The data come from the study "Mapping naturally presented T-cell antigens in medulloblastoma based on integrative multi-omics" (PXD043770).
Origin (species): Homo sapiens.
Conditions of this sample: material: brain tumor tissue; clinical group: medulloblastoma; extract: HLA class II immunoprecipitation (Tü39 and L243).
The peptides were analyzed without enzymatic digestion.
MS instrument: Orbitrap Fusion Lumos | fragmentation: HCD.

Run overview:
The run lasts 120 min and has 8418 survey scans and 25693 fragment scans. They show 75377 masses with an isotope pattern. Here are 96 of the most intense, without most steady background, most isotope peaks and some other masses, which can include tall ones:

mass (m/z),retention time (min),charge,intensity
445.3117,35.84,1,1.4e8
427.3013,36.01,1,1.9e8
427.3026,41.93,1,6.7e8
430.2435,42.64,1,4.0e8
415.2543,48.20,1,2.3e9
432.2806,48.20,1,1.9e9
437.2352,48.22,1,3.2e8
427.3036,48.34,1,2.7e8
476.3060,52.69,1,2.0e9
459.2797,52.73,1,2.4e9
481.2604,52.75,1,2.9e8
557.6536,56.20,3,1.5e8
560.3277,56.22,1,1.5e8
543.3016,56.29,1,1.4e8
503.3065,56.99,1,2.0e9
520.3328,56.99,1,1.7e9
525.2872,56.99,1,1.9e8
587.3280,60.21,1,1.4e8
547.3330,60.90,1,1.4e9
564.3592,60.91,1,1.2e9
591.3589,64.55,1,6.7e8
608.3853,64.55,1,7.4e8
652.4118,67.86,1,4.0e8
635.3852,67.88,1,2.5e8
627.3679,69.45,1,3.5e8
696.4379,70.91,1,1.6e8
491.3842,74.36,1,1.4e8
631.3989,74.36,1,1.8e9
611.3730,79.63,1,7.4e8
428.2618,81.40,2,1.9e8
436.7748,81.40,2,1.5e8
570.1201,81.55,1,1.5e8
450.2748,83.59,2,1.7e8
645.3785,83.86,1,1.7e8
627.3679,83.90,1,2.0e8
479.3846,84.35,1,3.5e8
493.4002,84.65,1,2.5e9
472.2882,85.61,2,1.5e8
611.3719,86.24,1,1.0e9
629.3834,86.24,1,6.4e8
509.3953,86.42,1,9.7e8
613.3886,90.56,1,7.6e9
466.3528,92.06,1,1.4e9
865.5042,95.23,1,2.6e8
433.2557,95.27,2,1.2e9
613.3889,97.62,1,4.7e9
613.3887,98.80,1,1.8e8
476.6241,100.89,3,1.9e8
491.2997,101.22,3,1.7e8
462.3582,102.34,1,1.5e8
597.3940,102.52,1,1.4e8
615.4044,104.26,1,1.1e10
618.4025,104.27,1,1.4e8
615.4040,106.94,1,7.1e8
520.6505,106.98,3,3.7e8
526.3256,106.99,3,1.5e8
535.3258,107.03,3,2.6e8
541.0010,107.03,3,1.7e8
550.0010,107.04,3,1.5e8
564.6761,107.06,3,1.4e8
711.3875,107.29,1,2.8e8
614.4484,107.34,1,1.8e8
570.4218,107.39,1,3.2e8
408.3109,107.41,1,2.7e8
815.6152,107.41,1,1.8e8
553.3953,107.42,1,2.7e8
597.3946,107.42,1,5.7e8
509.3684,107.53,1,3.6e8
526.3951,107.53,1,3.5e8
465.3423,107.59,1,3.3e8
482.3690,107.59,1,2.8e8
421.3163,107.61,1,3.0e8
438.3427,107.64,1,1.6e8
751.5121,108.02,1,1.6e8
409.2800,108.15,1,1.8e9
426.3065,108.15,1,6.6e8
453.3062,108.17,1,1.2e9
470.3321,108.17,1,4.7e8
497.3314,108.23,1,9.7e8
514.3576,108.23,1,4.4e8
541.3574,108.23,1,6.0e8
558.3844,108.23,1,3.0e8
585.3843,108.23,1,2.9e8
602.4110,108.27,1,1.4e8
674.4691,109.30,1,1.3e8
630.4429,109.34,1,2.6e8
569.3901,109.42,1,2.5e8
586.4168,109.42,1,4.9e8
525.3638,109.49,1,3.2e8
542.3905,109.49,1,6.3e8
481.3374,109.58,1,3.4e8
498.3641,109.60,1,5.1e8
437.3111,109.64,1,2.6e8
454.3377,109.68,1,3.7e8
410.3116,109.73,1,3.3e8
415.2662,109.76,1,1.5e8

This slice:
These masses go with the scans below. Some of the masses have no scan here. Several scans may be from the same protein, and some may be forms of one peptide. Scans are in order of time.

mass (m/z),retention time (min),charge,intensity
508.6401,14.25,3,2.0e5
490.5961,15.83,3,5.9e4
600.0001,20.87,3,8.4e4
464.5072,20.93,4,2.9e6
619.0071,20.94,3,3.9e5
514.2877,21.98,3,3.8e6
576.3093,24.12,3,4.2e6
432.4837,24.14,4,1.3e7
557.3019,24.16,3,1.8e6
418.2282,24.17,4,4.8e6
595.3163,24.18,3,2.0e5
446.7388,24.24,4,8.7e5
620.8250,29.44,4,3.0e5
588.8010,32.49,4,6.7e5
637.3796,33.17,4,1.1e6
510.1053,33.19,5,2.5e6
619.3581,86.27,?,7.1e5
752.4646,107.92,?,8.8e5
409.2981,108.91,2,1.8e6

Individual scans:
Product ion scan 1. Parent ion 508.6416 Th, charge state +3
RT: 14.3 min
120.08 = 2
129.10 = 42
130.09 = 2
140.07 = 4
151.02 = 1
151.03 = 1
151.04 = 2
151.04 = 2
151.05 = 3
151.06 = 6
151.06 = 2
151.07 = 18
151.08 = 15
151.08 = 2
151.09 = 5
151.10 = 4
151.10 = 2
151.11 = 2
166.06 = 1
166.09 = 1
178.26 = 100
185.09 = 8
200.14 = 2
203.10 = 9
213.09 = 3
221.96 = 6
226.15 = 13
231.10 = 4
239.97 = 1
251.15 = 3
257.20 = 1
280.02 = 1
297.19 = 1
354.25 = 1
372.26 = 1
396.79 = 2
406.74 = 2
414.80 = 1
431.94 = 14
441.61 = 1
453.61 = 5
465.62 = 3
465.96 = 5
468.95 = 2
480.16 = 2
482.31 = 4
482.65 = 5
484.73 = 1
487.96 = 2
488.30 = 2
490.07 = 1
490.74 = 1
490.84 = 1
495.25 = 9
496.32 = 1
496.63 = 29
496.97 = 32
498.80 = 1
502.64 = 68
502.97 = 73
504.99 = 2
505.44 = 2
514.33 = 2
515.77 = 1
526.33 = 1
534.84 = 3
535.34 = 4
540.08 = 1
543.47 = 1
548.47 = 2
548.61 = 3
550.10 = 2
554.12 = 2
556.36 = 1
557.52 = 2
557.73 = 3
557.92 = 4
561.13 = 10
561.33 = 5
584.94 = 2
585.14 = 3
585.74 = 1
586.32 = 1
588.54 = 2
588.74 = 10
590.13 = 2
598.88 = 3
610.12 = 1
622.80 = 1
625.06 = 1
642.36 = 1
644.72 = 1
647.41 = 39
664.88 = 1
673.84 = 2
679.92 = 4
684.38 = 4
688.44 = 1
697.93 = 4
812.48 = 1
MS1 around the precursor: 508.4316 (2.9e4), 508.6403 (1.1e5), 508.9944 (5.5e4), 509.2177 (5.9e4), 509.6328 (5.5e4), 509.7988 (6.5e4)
Assignments:
y1 166.09
y5 684.38
y6 812.48
y6^2 406.74
y8^2 534.84
y9^2 598.88
y10^2 647.41
y10^3 431.94
y11^2 697.93
y11^3 465.62
b2 231.10
b11^2 679.92
y8-17^2 526.33
b2-18 213.09
a2 203.10
precursor-18^3 502.64
int PKK 354.25
imm. F 120.08
y11^3 iso1 465.96
precursor-18^3 iso1 502.97
Putative IDs:
  ETPKKKKKRFSF (99%)
Protein: Myristoylated alanine-rich C-kinase substrate (MARCKS, P29966)

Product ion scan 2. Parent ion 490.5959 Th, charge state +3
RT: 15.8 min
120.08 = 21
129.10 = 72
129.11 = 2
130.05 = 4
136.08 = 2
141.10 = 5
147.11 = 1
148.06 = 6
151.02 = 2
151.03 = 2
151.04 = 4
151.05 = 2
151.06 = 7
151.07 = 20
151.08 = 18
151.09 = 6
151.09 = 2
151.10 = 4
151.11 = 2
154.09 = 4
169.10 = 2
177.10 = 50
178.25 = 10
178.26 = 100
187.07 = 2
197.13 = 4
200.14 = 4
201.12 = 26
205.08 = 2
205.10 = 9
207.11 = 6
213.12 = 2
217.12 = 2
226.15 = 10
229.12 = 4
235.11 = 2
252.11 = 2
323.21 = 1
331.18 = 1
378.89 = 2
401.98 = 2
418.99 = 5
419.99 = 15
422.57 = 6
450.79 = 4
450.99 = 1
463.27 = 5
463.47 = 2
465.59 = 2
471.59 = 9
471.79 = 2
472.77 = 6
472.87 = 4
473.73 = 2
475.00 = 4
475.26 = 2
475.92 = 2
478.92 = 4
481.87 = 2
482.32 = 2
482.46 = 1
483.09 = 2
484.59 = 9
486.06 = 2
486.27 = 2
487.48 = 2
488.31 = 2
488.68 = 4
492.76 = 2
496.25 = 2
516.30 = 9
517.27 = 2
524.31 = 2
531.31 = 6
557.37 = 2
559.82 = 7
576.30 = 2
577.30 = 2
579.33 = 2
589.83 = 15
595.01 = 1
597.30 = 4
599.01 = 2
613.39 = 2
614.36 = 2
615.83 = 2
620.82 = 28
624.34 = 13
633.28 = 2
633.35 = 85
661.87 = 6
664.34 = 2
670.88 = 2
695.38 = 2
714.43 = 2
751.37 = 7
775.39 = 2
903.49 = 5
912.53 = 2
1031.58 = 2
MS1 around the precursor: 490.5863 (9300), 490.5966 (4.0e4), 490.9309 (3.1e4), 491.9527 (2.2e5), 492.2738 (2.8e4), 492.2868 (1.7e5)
Assignments:
y1 148.06
y2 205.08
y6^2 331.18
y7 775.39
y8 903.49
y9 1031.58
y9^2 516.30
y10^2 589.83
y11^3 422.57
y12^3 471.59
b2 205.10
b6 695.38
b12^2 661.87
y1-18 130.05
y2-18 187.07
b9-18^2 524.31
a2 177.10
precursor-18^3 484.59
imm. F 120.08
Putative IDs:
  GFSFKKNKKEAGE (99%)
Protein: Myristoylated alanine-rich C-kinase substrate (MARCKS, P29966)

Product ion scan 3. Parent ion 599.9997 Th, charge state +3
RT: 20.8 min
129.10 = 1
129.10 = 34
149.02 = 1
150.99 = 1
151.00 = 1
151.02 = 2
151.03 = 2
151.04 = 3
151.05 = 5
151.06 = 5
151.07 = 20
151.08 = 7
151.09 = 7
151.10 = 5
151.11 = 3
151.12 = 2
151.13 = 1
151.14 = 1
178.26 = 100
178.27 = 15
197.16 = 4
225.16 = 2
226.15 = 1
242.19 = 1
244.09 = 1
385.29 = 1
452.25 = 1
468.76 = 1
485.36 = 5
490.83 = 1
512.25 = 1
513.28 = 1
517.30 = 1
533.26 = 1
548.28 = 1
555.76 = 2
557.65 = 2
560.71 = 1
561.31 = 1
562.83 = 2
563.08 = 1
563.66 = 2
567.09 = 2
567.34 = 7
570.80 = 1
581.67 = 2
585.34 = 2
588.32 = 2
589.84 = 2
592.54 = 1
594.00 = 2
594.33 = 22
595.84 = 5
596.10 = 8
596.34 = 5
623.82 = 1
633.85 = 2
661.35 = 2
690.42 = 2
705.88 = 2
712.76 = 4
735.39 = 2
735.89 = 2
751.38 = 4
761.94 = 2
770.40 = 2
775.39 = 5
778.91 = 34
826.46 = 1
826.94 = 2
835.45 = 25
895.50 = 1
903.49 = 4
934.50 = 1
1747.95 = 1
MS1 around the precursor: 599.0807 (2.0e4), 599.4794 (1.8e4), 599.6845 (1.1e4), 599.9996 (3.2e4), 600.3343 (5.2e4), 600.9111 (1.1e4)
Assignments:
y5 533.26
y6 661.35
y7 775.39
y8 903.49
y8^2 452.25
y13^2 735.39
y14^2 778.91
y15^2 835.45
b2 242.19
b8 895.50
b13^2 761.94
y14-17^2 770.40
b2-17 225.16
precursor-18^3 594.00
precursor-17^3 594.33
y13^2 iso1 735.89
Putative IDs:
  KLSGFSFKKNKKEAGE (99%)
Protein: Myristoylated alanine-rich C-kinase substrate (MARCKS, P29966)

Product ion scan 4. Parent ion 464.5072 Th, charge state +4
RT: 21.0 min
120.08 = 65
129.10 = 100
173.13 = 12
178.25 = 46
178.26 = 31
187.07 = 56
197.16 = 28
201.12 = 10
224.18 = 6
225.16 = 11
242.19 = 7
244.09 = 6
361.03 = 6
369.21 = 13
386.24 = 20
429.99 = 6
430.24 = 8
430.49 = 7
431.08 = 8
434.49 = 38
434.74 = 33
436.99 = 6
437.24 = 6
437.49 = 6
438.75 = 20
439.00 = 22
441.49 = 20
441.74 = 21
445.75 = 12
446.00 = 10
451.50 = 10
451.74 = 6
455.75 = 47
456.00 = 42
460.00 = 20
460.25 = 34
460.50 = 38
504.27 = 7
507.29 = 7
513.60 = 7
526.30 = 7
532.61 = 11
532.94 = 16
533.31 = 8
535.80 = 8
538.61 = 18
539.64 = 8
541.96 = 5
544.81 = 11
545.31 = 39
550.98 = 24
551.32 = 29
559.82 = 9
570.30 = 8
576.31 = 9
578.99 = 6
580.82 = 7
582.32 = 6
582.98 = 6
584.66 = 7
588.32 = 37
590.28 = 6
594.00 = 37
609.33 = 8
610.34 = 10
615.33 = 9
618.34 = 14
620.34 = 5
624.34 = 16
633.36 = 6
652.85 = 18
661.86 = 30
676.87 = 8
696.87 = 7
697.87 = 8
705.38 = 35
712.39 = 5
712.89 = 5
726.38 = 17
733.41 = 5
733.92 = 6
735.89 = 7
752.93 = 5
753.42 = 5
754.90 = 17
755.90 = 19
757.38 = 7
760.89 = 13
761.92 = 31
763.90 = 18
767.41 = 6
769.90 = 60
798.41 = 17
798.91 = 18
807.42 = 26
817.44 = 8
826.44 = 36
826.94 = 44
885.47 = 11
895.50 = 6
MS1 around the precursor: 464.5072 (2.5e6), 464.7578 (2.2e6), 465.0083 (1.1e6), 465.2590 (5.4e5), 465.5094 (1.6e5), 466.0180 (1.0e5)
Relative to scan 3, this peptide measures about 57.02 Da heavier. Recurring here: that scan's b2 and b8. Shifted by that mass, divided by the ion's charge: that scan's y5 to 590.28 (y6 here), y13^2 to 763.90 (y14^2 here), y14^2 to 807.42 (y15^2 here).
Assignments:
y6 590.28
y10^2 544.81
y11^2 618.34
y12^2 661.86
y14^2 763.90
y15^2 807.42
y15^3 538.61
y16^3 576.31
b2 242.19
b4 386.24
b5 533.31
b6 620.34
b7 767.41
b8 895.50
b15^3 550.98
b16^3 594.00
y2-18 187.07
y3-18 244.09
y10-18^2 535.80
y11-18^2 609.33
y12-18^2 652.85
y13-18^2 726.38
y14-18^2 754.90
y15-18^2 798.41
b2-18 224.18
b2-17 225.16
b4-17 369.21
precursor-18^4 460.00
precursor-17^4 460.25
imm. F 120.08
precursor-17^4 iso1 460.50
b15^3 iso1 551.32
y15-18^2 iso1 798.91
Putative IDs:
  KLSGFSFKKNKKEAGEG (99%)
Protein: Myristoylated alanine-rich C-kinase substrate (MARCKS, P29966)

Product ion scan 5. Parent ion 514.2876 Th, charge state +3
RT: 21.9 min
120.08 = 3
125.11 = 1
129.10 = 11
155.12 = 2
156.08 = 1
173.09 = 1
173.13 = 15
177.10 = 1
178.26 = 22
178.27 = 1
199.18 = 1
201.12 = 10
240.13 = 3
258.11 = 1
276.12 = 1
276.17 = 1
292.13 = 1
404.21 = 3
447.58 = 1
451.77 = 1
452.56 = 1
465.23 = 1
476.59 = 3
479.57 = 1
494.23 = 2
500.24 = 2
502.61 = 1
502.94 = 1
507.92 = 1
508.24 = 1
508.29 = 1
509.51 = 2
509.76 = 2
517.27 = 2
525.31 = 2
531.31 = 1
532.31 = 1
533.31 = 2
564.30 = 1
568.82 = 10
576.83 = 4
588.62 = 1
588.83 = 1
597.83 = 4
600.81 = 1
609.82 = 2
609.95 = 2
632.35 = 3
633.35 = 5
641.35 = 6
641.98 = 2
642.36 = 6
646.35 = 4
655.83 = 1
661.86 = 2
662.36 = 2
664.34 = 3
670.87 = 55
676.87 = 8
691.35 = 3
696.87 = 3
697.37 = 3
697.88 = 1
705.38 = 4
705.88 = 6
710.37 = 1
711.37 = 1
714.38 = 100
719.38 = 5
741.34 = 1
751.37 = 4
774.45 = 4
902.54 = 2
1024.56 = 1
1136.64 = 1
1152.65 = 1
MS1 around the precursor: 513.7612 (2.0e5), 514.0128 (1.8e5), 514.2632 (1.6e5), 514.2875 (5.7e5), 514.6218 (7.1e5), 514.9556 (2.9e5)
Compared with scan 3, the neutral mass is about 257.14 Da lighter. Shifted by that mass: scan 3's y5 to 276.12 (y3 here), y6 to 404.21 (y4 here), y8 to 646.35 (y6 here).
Assignments:
y3 276.12
y4 404.21
y5 532.31
y6 646.35
y7 774.45
y8 902.54
y8^2 451.77
y9^2 525.31
y10 1136.64
y10^2 568.82
y11^2 642.36
y12^2 670.87
y12^3 447.58
y13^2 714.38
y13^3 476.59
b2 201.12
y3-18 258.11
y11-18^2 633.35
y12-18^2 661.86
y12-17^2 662.36
y13-18^2 705.38
y13-17^2 705.88
b3-18 240.13
a2 173.13
precursor-18^3 508.29
int FK 276.17
int SGF 292.13
imm. F 120.08
Putative IDs:
  LSGFSFKKNKKEAG (99%)
Protein: Myristoylated alanine-rich C-kinase substrate (MARCKS, P29966)

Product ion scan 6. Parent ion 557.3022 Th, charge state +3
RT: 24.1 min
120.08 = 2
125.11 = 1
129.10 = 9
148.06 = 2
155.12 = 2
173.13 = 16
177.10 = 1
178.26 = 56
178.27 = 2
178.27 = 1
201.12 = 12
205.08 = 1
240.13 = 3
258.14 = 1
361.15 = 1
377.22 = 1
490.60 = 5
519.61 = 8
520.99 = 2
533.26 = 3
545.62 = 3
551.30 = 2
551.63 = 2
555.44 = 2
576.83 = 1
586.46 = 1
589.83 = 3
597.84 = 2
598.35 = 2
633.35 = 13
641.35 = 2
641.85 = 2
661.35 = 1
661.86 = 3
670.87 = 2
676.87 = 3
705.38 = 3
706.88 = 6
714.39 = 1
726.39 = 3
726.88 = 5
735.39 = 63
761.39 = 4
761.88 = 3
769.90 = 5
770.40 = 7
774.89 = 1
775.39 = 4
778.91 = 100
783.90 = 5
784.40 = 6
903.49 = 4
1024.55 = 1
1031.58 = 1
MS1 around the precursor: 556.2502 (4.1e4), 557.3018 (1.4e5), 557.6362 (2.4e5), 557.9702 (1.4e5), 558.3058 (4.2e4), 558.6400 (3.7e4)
Relative to scan 3, the neutral mass is about 128.09 Da lighter. The peaks in common include scan 3's y5, y6, y7, y8, y13^2 and y14^2.
Assignments:
y1 148.06
y2 205.08
y5 533.26
y6 661.35
y7 775.39
y8 903.49
y9 1031.58
y10^2 589.83
y11^2 633.35
y12^2 706.88
y13^2 735.39
y13^3 490.60
y14^2 778.91
y14^3 519.61
b2 201.12
b3 258.14
y13-18^2 726.39
y14-18^2 769.90
y14-17^2 770.40
b3-18 240.13
a2 173.13
precursor-18^3 551.30
precursor-17^3 551.63
imm. F 120.08
y13-18^2 iso1 726.88
Putative IDs:
  LSGFSFKKNKKEAGE (99%)
Protein: Myristoylated alanine-rich C-kinase substrate (MARCKS, P29966)

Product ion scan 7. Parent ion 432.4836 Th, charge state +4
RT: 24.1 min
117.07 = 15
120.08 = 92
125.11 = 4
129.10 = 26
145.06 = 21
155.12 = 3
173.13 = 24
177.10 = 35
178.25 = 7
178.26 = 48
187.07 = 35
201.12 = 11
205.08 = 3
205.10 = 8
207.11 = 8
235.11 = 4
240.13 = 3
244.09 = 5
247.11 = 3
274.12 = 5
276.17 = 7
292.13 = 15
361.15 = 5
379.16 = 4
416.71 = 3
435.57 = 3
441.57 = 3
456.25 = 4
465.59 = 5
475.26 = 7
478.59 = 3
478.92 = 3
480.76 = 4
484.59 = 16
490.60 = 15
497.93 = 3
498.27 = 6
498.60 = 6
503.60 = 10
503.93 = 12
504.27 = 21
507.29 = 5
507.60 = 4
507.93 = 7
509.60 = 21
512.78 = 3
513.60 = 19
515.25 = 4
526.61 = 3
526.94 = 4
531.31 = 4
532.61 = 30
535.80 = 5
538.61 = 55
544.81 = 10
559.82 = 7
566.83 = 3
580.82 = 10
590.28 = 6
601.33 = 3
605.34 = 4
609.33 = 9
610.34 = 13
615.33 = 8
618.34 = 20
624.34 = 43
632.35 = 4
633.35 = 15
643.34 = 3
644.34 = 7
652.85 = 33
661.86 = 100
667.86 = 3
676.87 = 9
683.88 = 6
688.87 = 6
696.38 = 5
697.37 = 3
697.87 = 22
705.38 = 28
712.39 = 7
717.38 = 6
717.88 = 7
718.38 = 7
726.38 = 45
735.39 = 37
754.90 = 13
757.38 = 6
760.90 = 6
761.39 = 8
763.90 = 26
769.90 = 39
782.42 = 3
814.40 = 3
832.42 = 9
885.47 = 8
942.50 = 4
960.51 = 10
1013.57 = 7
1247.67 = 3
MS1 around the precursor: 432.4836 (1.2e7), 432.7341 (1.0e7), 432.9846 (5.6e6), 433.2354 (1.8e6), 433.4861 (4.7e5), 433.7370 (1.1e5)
Compared with scan 6, the neutral mass is about 57.02 Da heavier. Shared peaks include that scan's b2. Shifted by that mass: that scan's y1 to 205.08 (y2 here), y5 to 590.28 (y6 here), y6 to 718.38 (y7 here), y7 to 832.42 (y8 here), y8 to 960.51 (y9 here).
Assignments:
y2 205.08
y6 590.28
y7 718.38
y8 832.42
y8^2 416.71
y9 960.51
y9^2 480.76
y10^2 544.81
y11^2 618.34
y12^2 661.86
y12^3 441.57
y13^2 735.39
y13^3 490.60
y14^2 763.90
y14^3 509.60
y15^3 538.61
b2 201.12
y2-18 187.07
y3-18 244.09
y8-18 814.40
y9-18 942.50
y10-18^2 535.80
y11-18^2 609.33
y12-18^2 652.85
y13-18^2 726.38
y14-18^2 754.90
a2 173.13
int SG-28 117.07
int SG 145.06
int GF-28 177.10
int GF 205.10
int FS-28 207.11
int FS 235.11
int SGF-18 274.12
int FK 276.17
int SGF 292.13
int SGFS 379.16
imm. F 120.08
Putative IDs:
  LSGFSFKKNKKEAGEG (99%)
Protein: Myristoylated alanine-rich C-kinase substrate (MARCKS, P29966)

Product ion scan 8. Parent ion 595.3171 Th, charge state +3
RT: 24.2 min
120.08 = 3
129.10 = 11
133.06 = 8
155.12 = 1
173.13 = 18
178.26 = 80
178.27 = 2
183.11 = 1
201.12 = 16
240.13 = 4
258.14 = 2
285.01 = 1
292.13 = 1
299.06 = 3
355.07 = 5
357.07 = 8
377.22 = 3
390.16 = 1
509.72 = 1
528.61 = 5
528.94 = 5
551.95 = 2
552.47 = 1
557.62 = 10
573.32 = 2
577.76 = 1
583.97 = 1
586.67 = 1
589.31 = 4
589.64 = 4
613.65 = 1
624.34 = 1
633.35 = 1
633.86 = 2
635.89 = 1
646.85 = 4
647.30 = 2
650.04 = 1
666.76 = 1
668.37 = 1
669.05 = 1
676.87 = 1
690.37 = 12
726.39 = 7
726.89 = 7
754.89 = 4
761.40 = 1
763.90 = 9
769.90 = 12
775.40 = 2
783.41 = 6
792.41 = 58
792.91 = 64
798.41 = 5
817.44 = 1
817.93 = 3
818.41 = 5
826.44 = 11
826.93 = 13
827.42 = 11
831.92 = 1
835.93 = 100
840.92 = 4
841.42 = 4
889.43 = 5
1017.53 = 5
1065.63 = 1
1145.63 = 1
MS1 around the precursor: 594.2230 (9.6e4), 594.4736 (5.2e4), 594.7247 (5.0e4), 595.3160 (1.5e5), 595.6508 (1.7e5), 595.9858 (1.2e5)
Against scan 7, the neutral mass is about 57.02 Da heavier. Shared peaks include that scan's b2. Shifted by that mass, divided by the ion's charge: that scan's y6 to 647.30 (y7 here), y7 to 775.40 (y8 here), y8 to 889.43 (y9 here), y9 to 1017.53 (y10 here), y10^2 to 573.32 (y11^2 here).
Assignments:
y2 133.06
y5 390.16
y7 647.30
y8 775.40
y9 889.43
y10 1017.53
y11 1145.63
y11^2 573.32
y12^2 646.85
y13^2 690.37
y14^2 763.90
y15^2 792.41
y15^3 528.61
y16^2 835.93
y16^3 557.62
b2 201.12
b3 258.14
b15^2 826.44
y14-18^2 754.89
y15-18^2 783.41
b2-18 183.11
b3-18 240.13
b15-18^2 817.44
b15-17^2 817.93
a2 173.13
precursor-18^3 589.31
precursor-17^3 589.64
int SGF 292.13
imm. F 120.08
y15^3 iso1 528.94
y15^2 iso1 792.91
Putative IDs:
  LSGFSFKKNKKEAGEGG (99%)
Protein: Myristoylated alanine-rich C-kinase substrate (MARCKS, P29966)

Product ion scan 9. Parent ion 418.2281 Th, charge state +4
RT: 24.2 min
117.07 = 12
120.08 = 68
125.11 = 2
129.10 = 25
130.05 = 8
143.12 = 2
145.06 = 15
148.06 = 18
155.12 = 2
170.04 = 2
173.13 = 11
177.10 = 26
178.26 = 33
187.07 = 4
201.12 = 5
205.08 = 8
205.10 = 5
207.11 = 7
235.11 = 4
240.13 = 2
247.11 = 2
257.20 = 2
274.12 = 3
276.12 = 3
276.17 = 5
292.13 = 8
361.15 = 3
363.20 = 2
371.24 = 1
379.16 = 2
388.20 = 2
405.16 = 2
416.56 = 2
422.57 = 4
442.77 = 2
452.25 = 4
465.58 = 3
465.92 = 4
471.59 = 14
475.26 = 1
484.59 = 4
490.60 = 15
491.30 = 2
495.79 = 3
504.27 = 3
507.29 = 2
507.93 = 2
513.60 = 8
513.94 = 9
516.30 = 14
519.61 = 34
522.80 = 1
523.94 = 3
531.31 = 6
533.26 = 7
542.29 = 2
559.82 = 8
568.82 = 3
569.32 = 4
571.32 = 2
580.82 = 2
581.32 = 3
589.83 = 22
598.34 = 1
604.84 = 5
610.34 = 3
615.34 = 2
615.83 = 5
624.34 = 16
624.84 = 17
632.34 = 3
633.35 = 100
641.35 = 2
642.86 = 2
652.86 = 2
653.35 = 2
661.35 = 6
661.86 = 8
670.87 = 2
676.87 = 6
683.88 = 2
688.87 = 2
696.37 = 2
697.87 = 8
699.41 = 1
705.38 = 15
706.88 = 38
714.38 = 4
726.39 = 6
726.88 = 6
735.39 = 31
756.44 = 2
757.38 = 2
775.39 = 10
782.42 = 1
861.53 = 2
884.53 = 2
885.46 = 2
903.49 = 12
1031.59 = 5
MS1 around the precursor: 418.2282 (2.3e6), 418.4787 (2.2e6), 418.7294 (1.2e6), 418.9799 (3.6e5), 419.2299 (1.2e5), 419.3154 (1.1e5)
Same neutral mass as scan 6, at another charge and at about the same time. Shared peaks include scan 6's y8, y9, y10^2, y11^2, y12^2, y13^2, y13^3 and y14^3.
Assignments:
y1 148.06
y2 205.08
y3 276.12
y4 405.16
y5 533.26
y6 661.35
y7 775.39
y7^2 388.20
y8 903.49
y8^2 452.25
y9 1031.59
y9^2 516.30
y10^2 589.83
y11^2 633.35
y11^3 422.57
y12^2 706.88
y12^3 471.59
y13^2 735.39
y13^3 490.60
y14^3 519.61
b2 201.12
b10^2 569.32
y1-18 130.05
y2-18 187.07
y7-18 757.38
y9-18^2 507.29
y10-18^2 580.82
y10-17^2 581.32
y11-18^2 624.34
y12-18^2 697.87
y13-18^2 726.39
y13-17^2 726.88
b3-18 240.13
a2 173.13
int SG-28 117.07
int SG 145.06
int GF-28 177.10
int GF 205.10
int FS-28 207.11
int FS 235.11
int KK 257.20
int SGF-18 274.12
int FK 276.17
int SGF 292.13
int SFK 363.20
int KKN 371.24
int SGFS 379.16
int SFKK 491.30
imm. F 120.08
y11-18^2 iso1 624.84
Putative IDs:
  LSGFSFKKNKKEAGE (99%)
Protein: Myristoylated alanine-rich C-kinase substrate (MARCKS, P29966)

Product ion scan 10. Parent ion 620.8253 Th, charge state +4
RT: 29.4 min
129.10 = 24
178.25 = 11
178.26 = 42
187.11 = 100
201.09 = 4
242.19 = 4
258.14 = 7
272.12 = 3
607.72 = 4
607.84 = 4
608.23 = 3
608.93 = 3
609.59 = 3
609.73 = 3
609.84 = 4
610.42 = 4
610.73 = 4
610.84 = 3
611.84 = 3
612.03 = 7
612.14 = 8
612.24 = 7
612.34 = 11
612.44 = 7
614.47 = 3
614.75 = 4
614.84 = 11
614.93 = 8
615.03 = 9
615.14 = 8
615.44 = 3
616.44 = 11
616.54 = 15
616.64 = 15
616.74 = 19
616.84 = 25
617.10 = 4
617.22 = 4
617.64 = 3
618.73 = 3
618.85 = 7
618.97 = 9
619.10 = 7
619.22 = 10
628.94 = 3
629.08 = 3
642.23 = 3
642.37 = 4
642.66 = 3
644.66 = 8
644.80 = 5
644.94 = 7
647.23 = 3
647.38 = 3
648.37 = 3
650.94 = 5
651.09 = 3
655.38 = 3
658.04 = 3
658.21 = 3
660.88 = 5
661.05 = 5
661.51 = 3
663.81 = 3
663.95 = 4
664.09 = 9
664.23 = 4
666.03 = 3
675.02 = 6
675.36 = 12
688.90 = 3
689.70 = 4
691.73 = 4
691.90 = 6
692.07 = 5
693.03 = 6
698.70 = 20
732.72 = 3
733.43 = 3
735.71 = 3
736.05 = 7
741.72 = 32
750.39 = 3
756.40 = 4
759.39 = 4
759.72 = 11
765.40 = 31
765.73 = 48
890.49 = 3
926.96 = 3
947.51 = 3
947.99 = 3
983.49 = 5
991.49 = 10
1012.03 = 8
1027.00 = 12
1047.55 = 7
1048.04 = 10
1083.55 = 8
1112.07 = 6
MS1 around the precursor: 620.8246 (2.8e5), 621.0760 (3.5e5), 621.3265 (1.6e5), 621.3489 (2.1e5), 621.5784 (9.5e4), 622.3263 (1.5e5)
Assignments:
y2 187.11
y3 258.14
b2 242.19
b16^2 890.49
b18^2 947.51
b19^2 1012.03
b19^3 675.02
b20^2 1047.55
b20^3 698.70
b21^2 1112.07
b21^3 741.72
b22^3 765.40
y14-17^2 663.81
int AEA 272.12
b19^3 iso1 675.36
b22^3 iso1 765.73
b20^2 iso1 1048.04
Putative IDs:
  KLSGFSFKKNKKEAGEGGEAEAPA (90%)
Protein: Myristoylated alanine-rich C-kinase substrate (MARCKS, P29966)

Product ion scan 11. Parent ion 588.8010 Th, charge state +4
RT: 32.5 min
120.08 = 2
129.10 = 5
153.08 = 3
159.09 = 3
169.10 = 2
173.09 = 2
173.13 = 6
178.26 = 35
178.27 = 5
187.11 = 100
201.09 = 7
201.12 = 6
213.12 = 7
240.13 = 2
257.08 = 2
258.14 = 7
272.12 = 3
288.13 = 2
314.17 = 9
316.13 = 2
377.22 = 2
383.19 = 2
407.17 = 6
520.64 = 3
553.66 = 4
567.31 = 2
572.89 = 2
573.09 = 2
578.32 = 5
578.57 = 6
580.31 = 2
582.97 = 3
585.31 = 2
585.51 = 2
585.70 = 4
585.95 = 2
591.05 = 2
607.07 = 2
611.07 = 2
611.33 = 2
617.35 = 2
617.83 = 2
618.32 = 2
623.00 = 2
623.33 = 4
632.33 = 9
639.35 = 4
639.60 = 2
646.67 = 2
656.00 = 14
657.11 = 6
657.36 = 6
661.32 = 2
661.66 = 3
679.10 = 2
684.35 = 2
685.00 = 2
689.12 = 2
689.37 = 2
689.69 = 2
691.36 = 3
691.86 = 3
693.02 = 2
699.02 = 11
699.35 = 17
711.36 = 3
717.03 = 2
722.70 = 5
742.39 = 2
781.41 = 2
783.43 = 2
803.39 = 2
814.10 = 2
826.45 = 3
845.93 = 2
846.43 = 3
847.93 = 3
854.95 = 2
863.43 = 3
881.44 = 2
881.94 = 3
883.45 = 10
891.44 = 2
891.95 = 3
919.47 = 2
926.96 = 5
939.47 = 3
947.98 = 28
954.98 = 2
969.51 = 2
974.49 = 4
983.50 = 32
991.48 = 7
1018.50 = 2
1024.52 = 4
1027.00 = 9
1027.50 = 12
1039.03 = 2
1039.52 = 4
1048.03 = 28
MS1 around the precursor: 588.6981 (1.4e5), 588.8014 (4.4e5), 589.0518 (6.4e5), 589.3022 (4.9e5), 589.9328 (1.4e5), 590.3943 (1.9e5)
Compared with scan 10, this peptide measures about 128.10 Da lighter. Shared peaks include that scan's y2. Shifted by that mass, divided by the ion's charge: scan 10's b16^2 to 826.45 (b15^2 here), b19^2 to 947.98 (b18^2 here), b19^3 to 632.33 (b18^3 here), b20^2 to 983.50 (b19^2 here), b20^3 to 656.00 (b19^3 here).
Assignments:
y2 187.11
y19^2 974.49
b2 201.12
b3 258.14
b15^2 826.45
b16^2 854.95
b18^2 947.98
b18^3 632.33
b19^2 983.50
b19^3 656.00
b20^2 1048.03
b20^3 699.02
b21^3 722.70
y2-18 169.10
b3-18 240.13
b18-17^2 939.47
b20-18^2 1039.03
b20-17^2 1039.52
a2 173.13
int EA-28 173.09
int EA 201.09
int AEA 272.12
imm. F 120.08
b20^3 iso1 699.35
Putative IDs:
  LSGFSFKKNKKEAGEGGEAEAPA (90%)
Protein: Myristoylated alanine-rich C-kinase substrate (MARCKS, P29966)

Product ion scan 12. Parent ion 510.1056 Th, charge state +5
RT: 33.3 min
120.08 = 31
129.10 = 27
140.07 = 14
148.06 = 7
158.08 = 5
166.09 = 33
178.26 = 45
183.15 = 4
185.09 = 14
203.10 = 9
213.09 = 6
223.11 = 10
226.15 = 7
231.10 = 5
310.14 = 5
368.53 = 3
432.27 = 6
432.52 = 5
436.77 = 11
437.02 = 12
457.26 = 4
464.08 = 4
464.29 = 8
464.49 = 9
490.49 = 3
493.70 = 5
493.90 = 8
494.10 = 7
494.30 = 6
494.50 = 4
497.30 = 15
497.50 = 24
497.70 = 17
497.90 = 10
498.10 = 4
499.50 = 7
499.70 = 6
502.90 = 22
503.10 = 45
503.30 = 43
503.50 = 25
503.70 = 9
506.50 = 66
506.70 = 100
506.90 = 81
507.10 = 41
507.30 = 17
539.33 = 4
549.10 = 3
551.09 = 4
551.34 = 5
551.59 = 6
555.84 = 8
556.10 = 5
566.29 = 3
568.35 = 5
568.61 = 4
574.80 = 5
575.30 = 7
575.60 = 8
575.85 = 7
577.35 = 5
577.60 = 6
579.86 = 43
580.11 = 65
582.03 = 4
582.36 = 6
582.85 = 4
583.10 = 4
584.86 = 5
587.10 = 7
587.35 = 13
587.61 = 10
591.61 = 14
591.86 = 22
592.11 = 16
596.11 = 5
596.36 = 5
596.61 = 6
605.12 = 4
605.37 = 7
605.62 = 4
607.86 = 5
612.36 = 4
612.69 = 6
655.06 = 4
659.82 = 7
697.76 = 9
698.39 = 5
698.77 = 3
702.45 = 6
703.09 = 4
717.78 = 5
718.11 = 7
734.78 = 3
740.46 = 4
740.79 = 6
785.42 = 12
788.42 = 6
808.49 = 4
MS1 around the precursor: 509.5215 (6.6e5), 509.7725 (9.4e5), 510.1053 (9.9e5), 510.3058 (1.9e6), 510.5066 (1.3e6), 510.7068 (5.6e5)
Assignments:
y1 166.09
y2 223.11
y3 310.14
y6 698.39
y7 785.42
y8^2 457.26
y15^3 612.36
y16^3 655.06
y17^3 697.76
y18^3 740.46
y19^5 464.08
b2 231.10
b2-18 213.09
b13-18^2 808.49
a2 203.10
precursor-18^5 506.50
precursor-17^5 506.70
int KRF 432.27
imm. F 120.08
y19^5 iso1 464.29
y19^5 iso2 464.49
precursor-17^5 iso1 506.90
precursor-17^5 iso2 507.10
precursor-17^5 iso3 507.30
y15^3 iso1 612.69
y18^3 iso1 740.79
Putative IDs:
  ETPKKKKKRFSFKKSFKLSGF (99%)
Protein: Myristoylated alanine-rich C-kinase substrate (MARCKS, P29966)

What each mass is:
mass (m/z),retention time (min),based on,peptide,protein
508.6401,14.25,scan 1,ETPKKKKKRFSF,MARCKS
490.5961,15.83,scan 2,GFSFKKNKKEAGE,MARCKS
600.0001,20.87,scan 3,KLSGFSFKKNKKEAGE,MARCKS
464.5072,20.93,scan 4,KLSGFSFKKNKKEAGEG,MARCKS
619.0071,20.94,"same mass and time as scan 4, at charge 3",KLSGFSFKKNKKEAGEG,MARCKS
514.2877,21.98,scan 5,LSGFSFKKNKKEAG,MARCKS
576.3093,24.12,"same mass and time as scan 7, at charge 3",LSGFSFKKNKKEAGEG,MARCKS
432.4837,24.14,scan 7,LSGFSFKKNKKEAGEG,MARCKS
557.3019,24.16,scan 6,LSGFSFKKNKKEAGE,MARCKS
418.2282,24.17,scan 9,LSGFSFKKNKKEAGE,MARCKS
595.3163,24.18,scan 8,LSGFSFKKNKKEAGEGG,MARCKS
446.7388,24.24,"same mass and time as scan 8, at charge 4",LSGFSFKKNKKEAGEGG,MARCKS
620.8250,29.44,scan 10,KLSGFSFKKNKKEAGEGGEAEAPA,MARCKS
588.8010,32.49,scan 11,LSGFSFKKNKKEAGEGGEAEAPA,MARCKS
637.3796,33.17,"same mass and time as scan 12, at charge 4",ETPKKKKKRFSFKKSFKLSGF,MARCKS
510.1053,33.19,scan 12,ETPKKKKKRFSFKKSFKLSGF,MARCKS
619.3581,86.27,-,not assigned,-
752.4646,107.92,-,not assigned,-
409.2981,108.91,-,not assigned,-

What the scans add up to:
- Scans 1, 2, 3, 4, 5, 6, 7, 8, 9, 10, 11 and 12: 11 peptides of Myristoylated alanine-rich C-kinase substrate (MARCKS, P29966). These scans cover residues 149-188 of its 332 residues.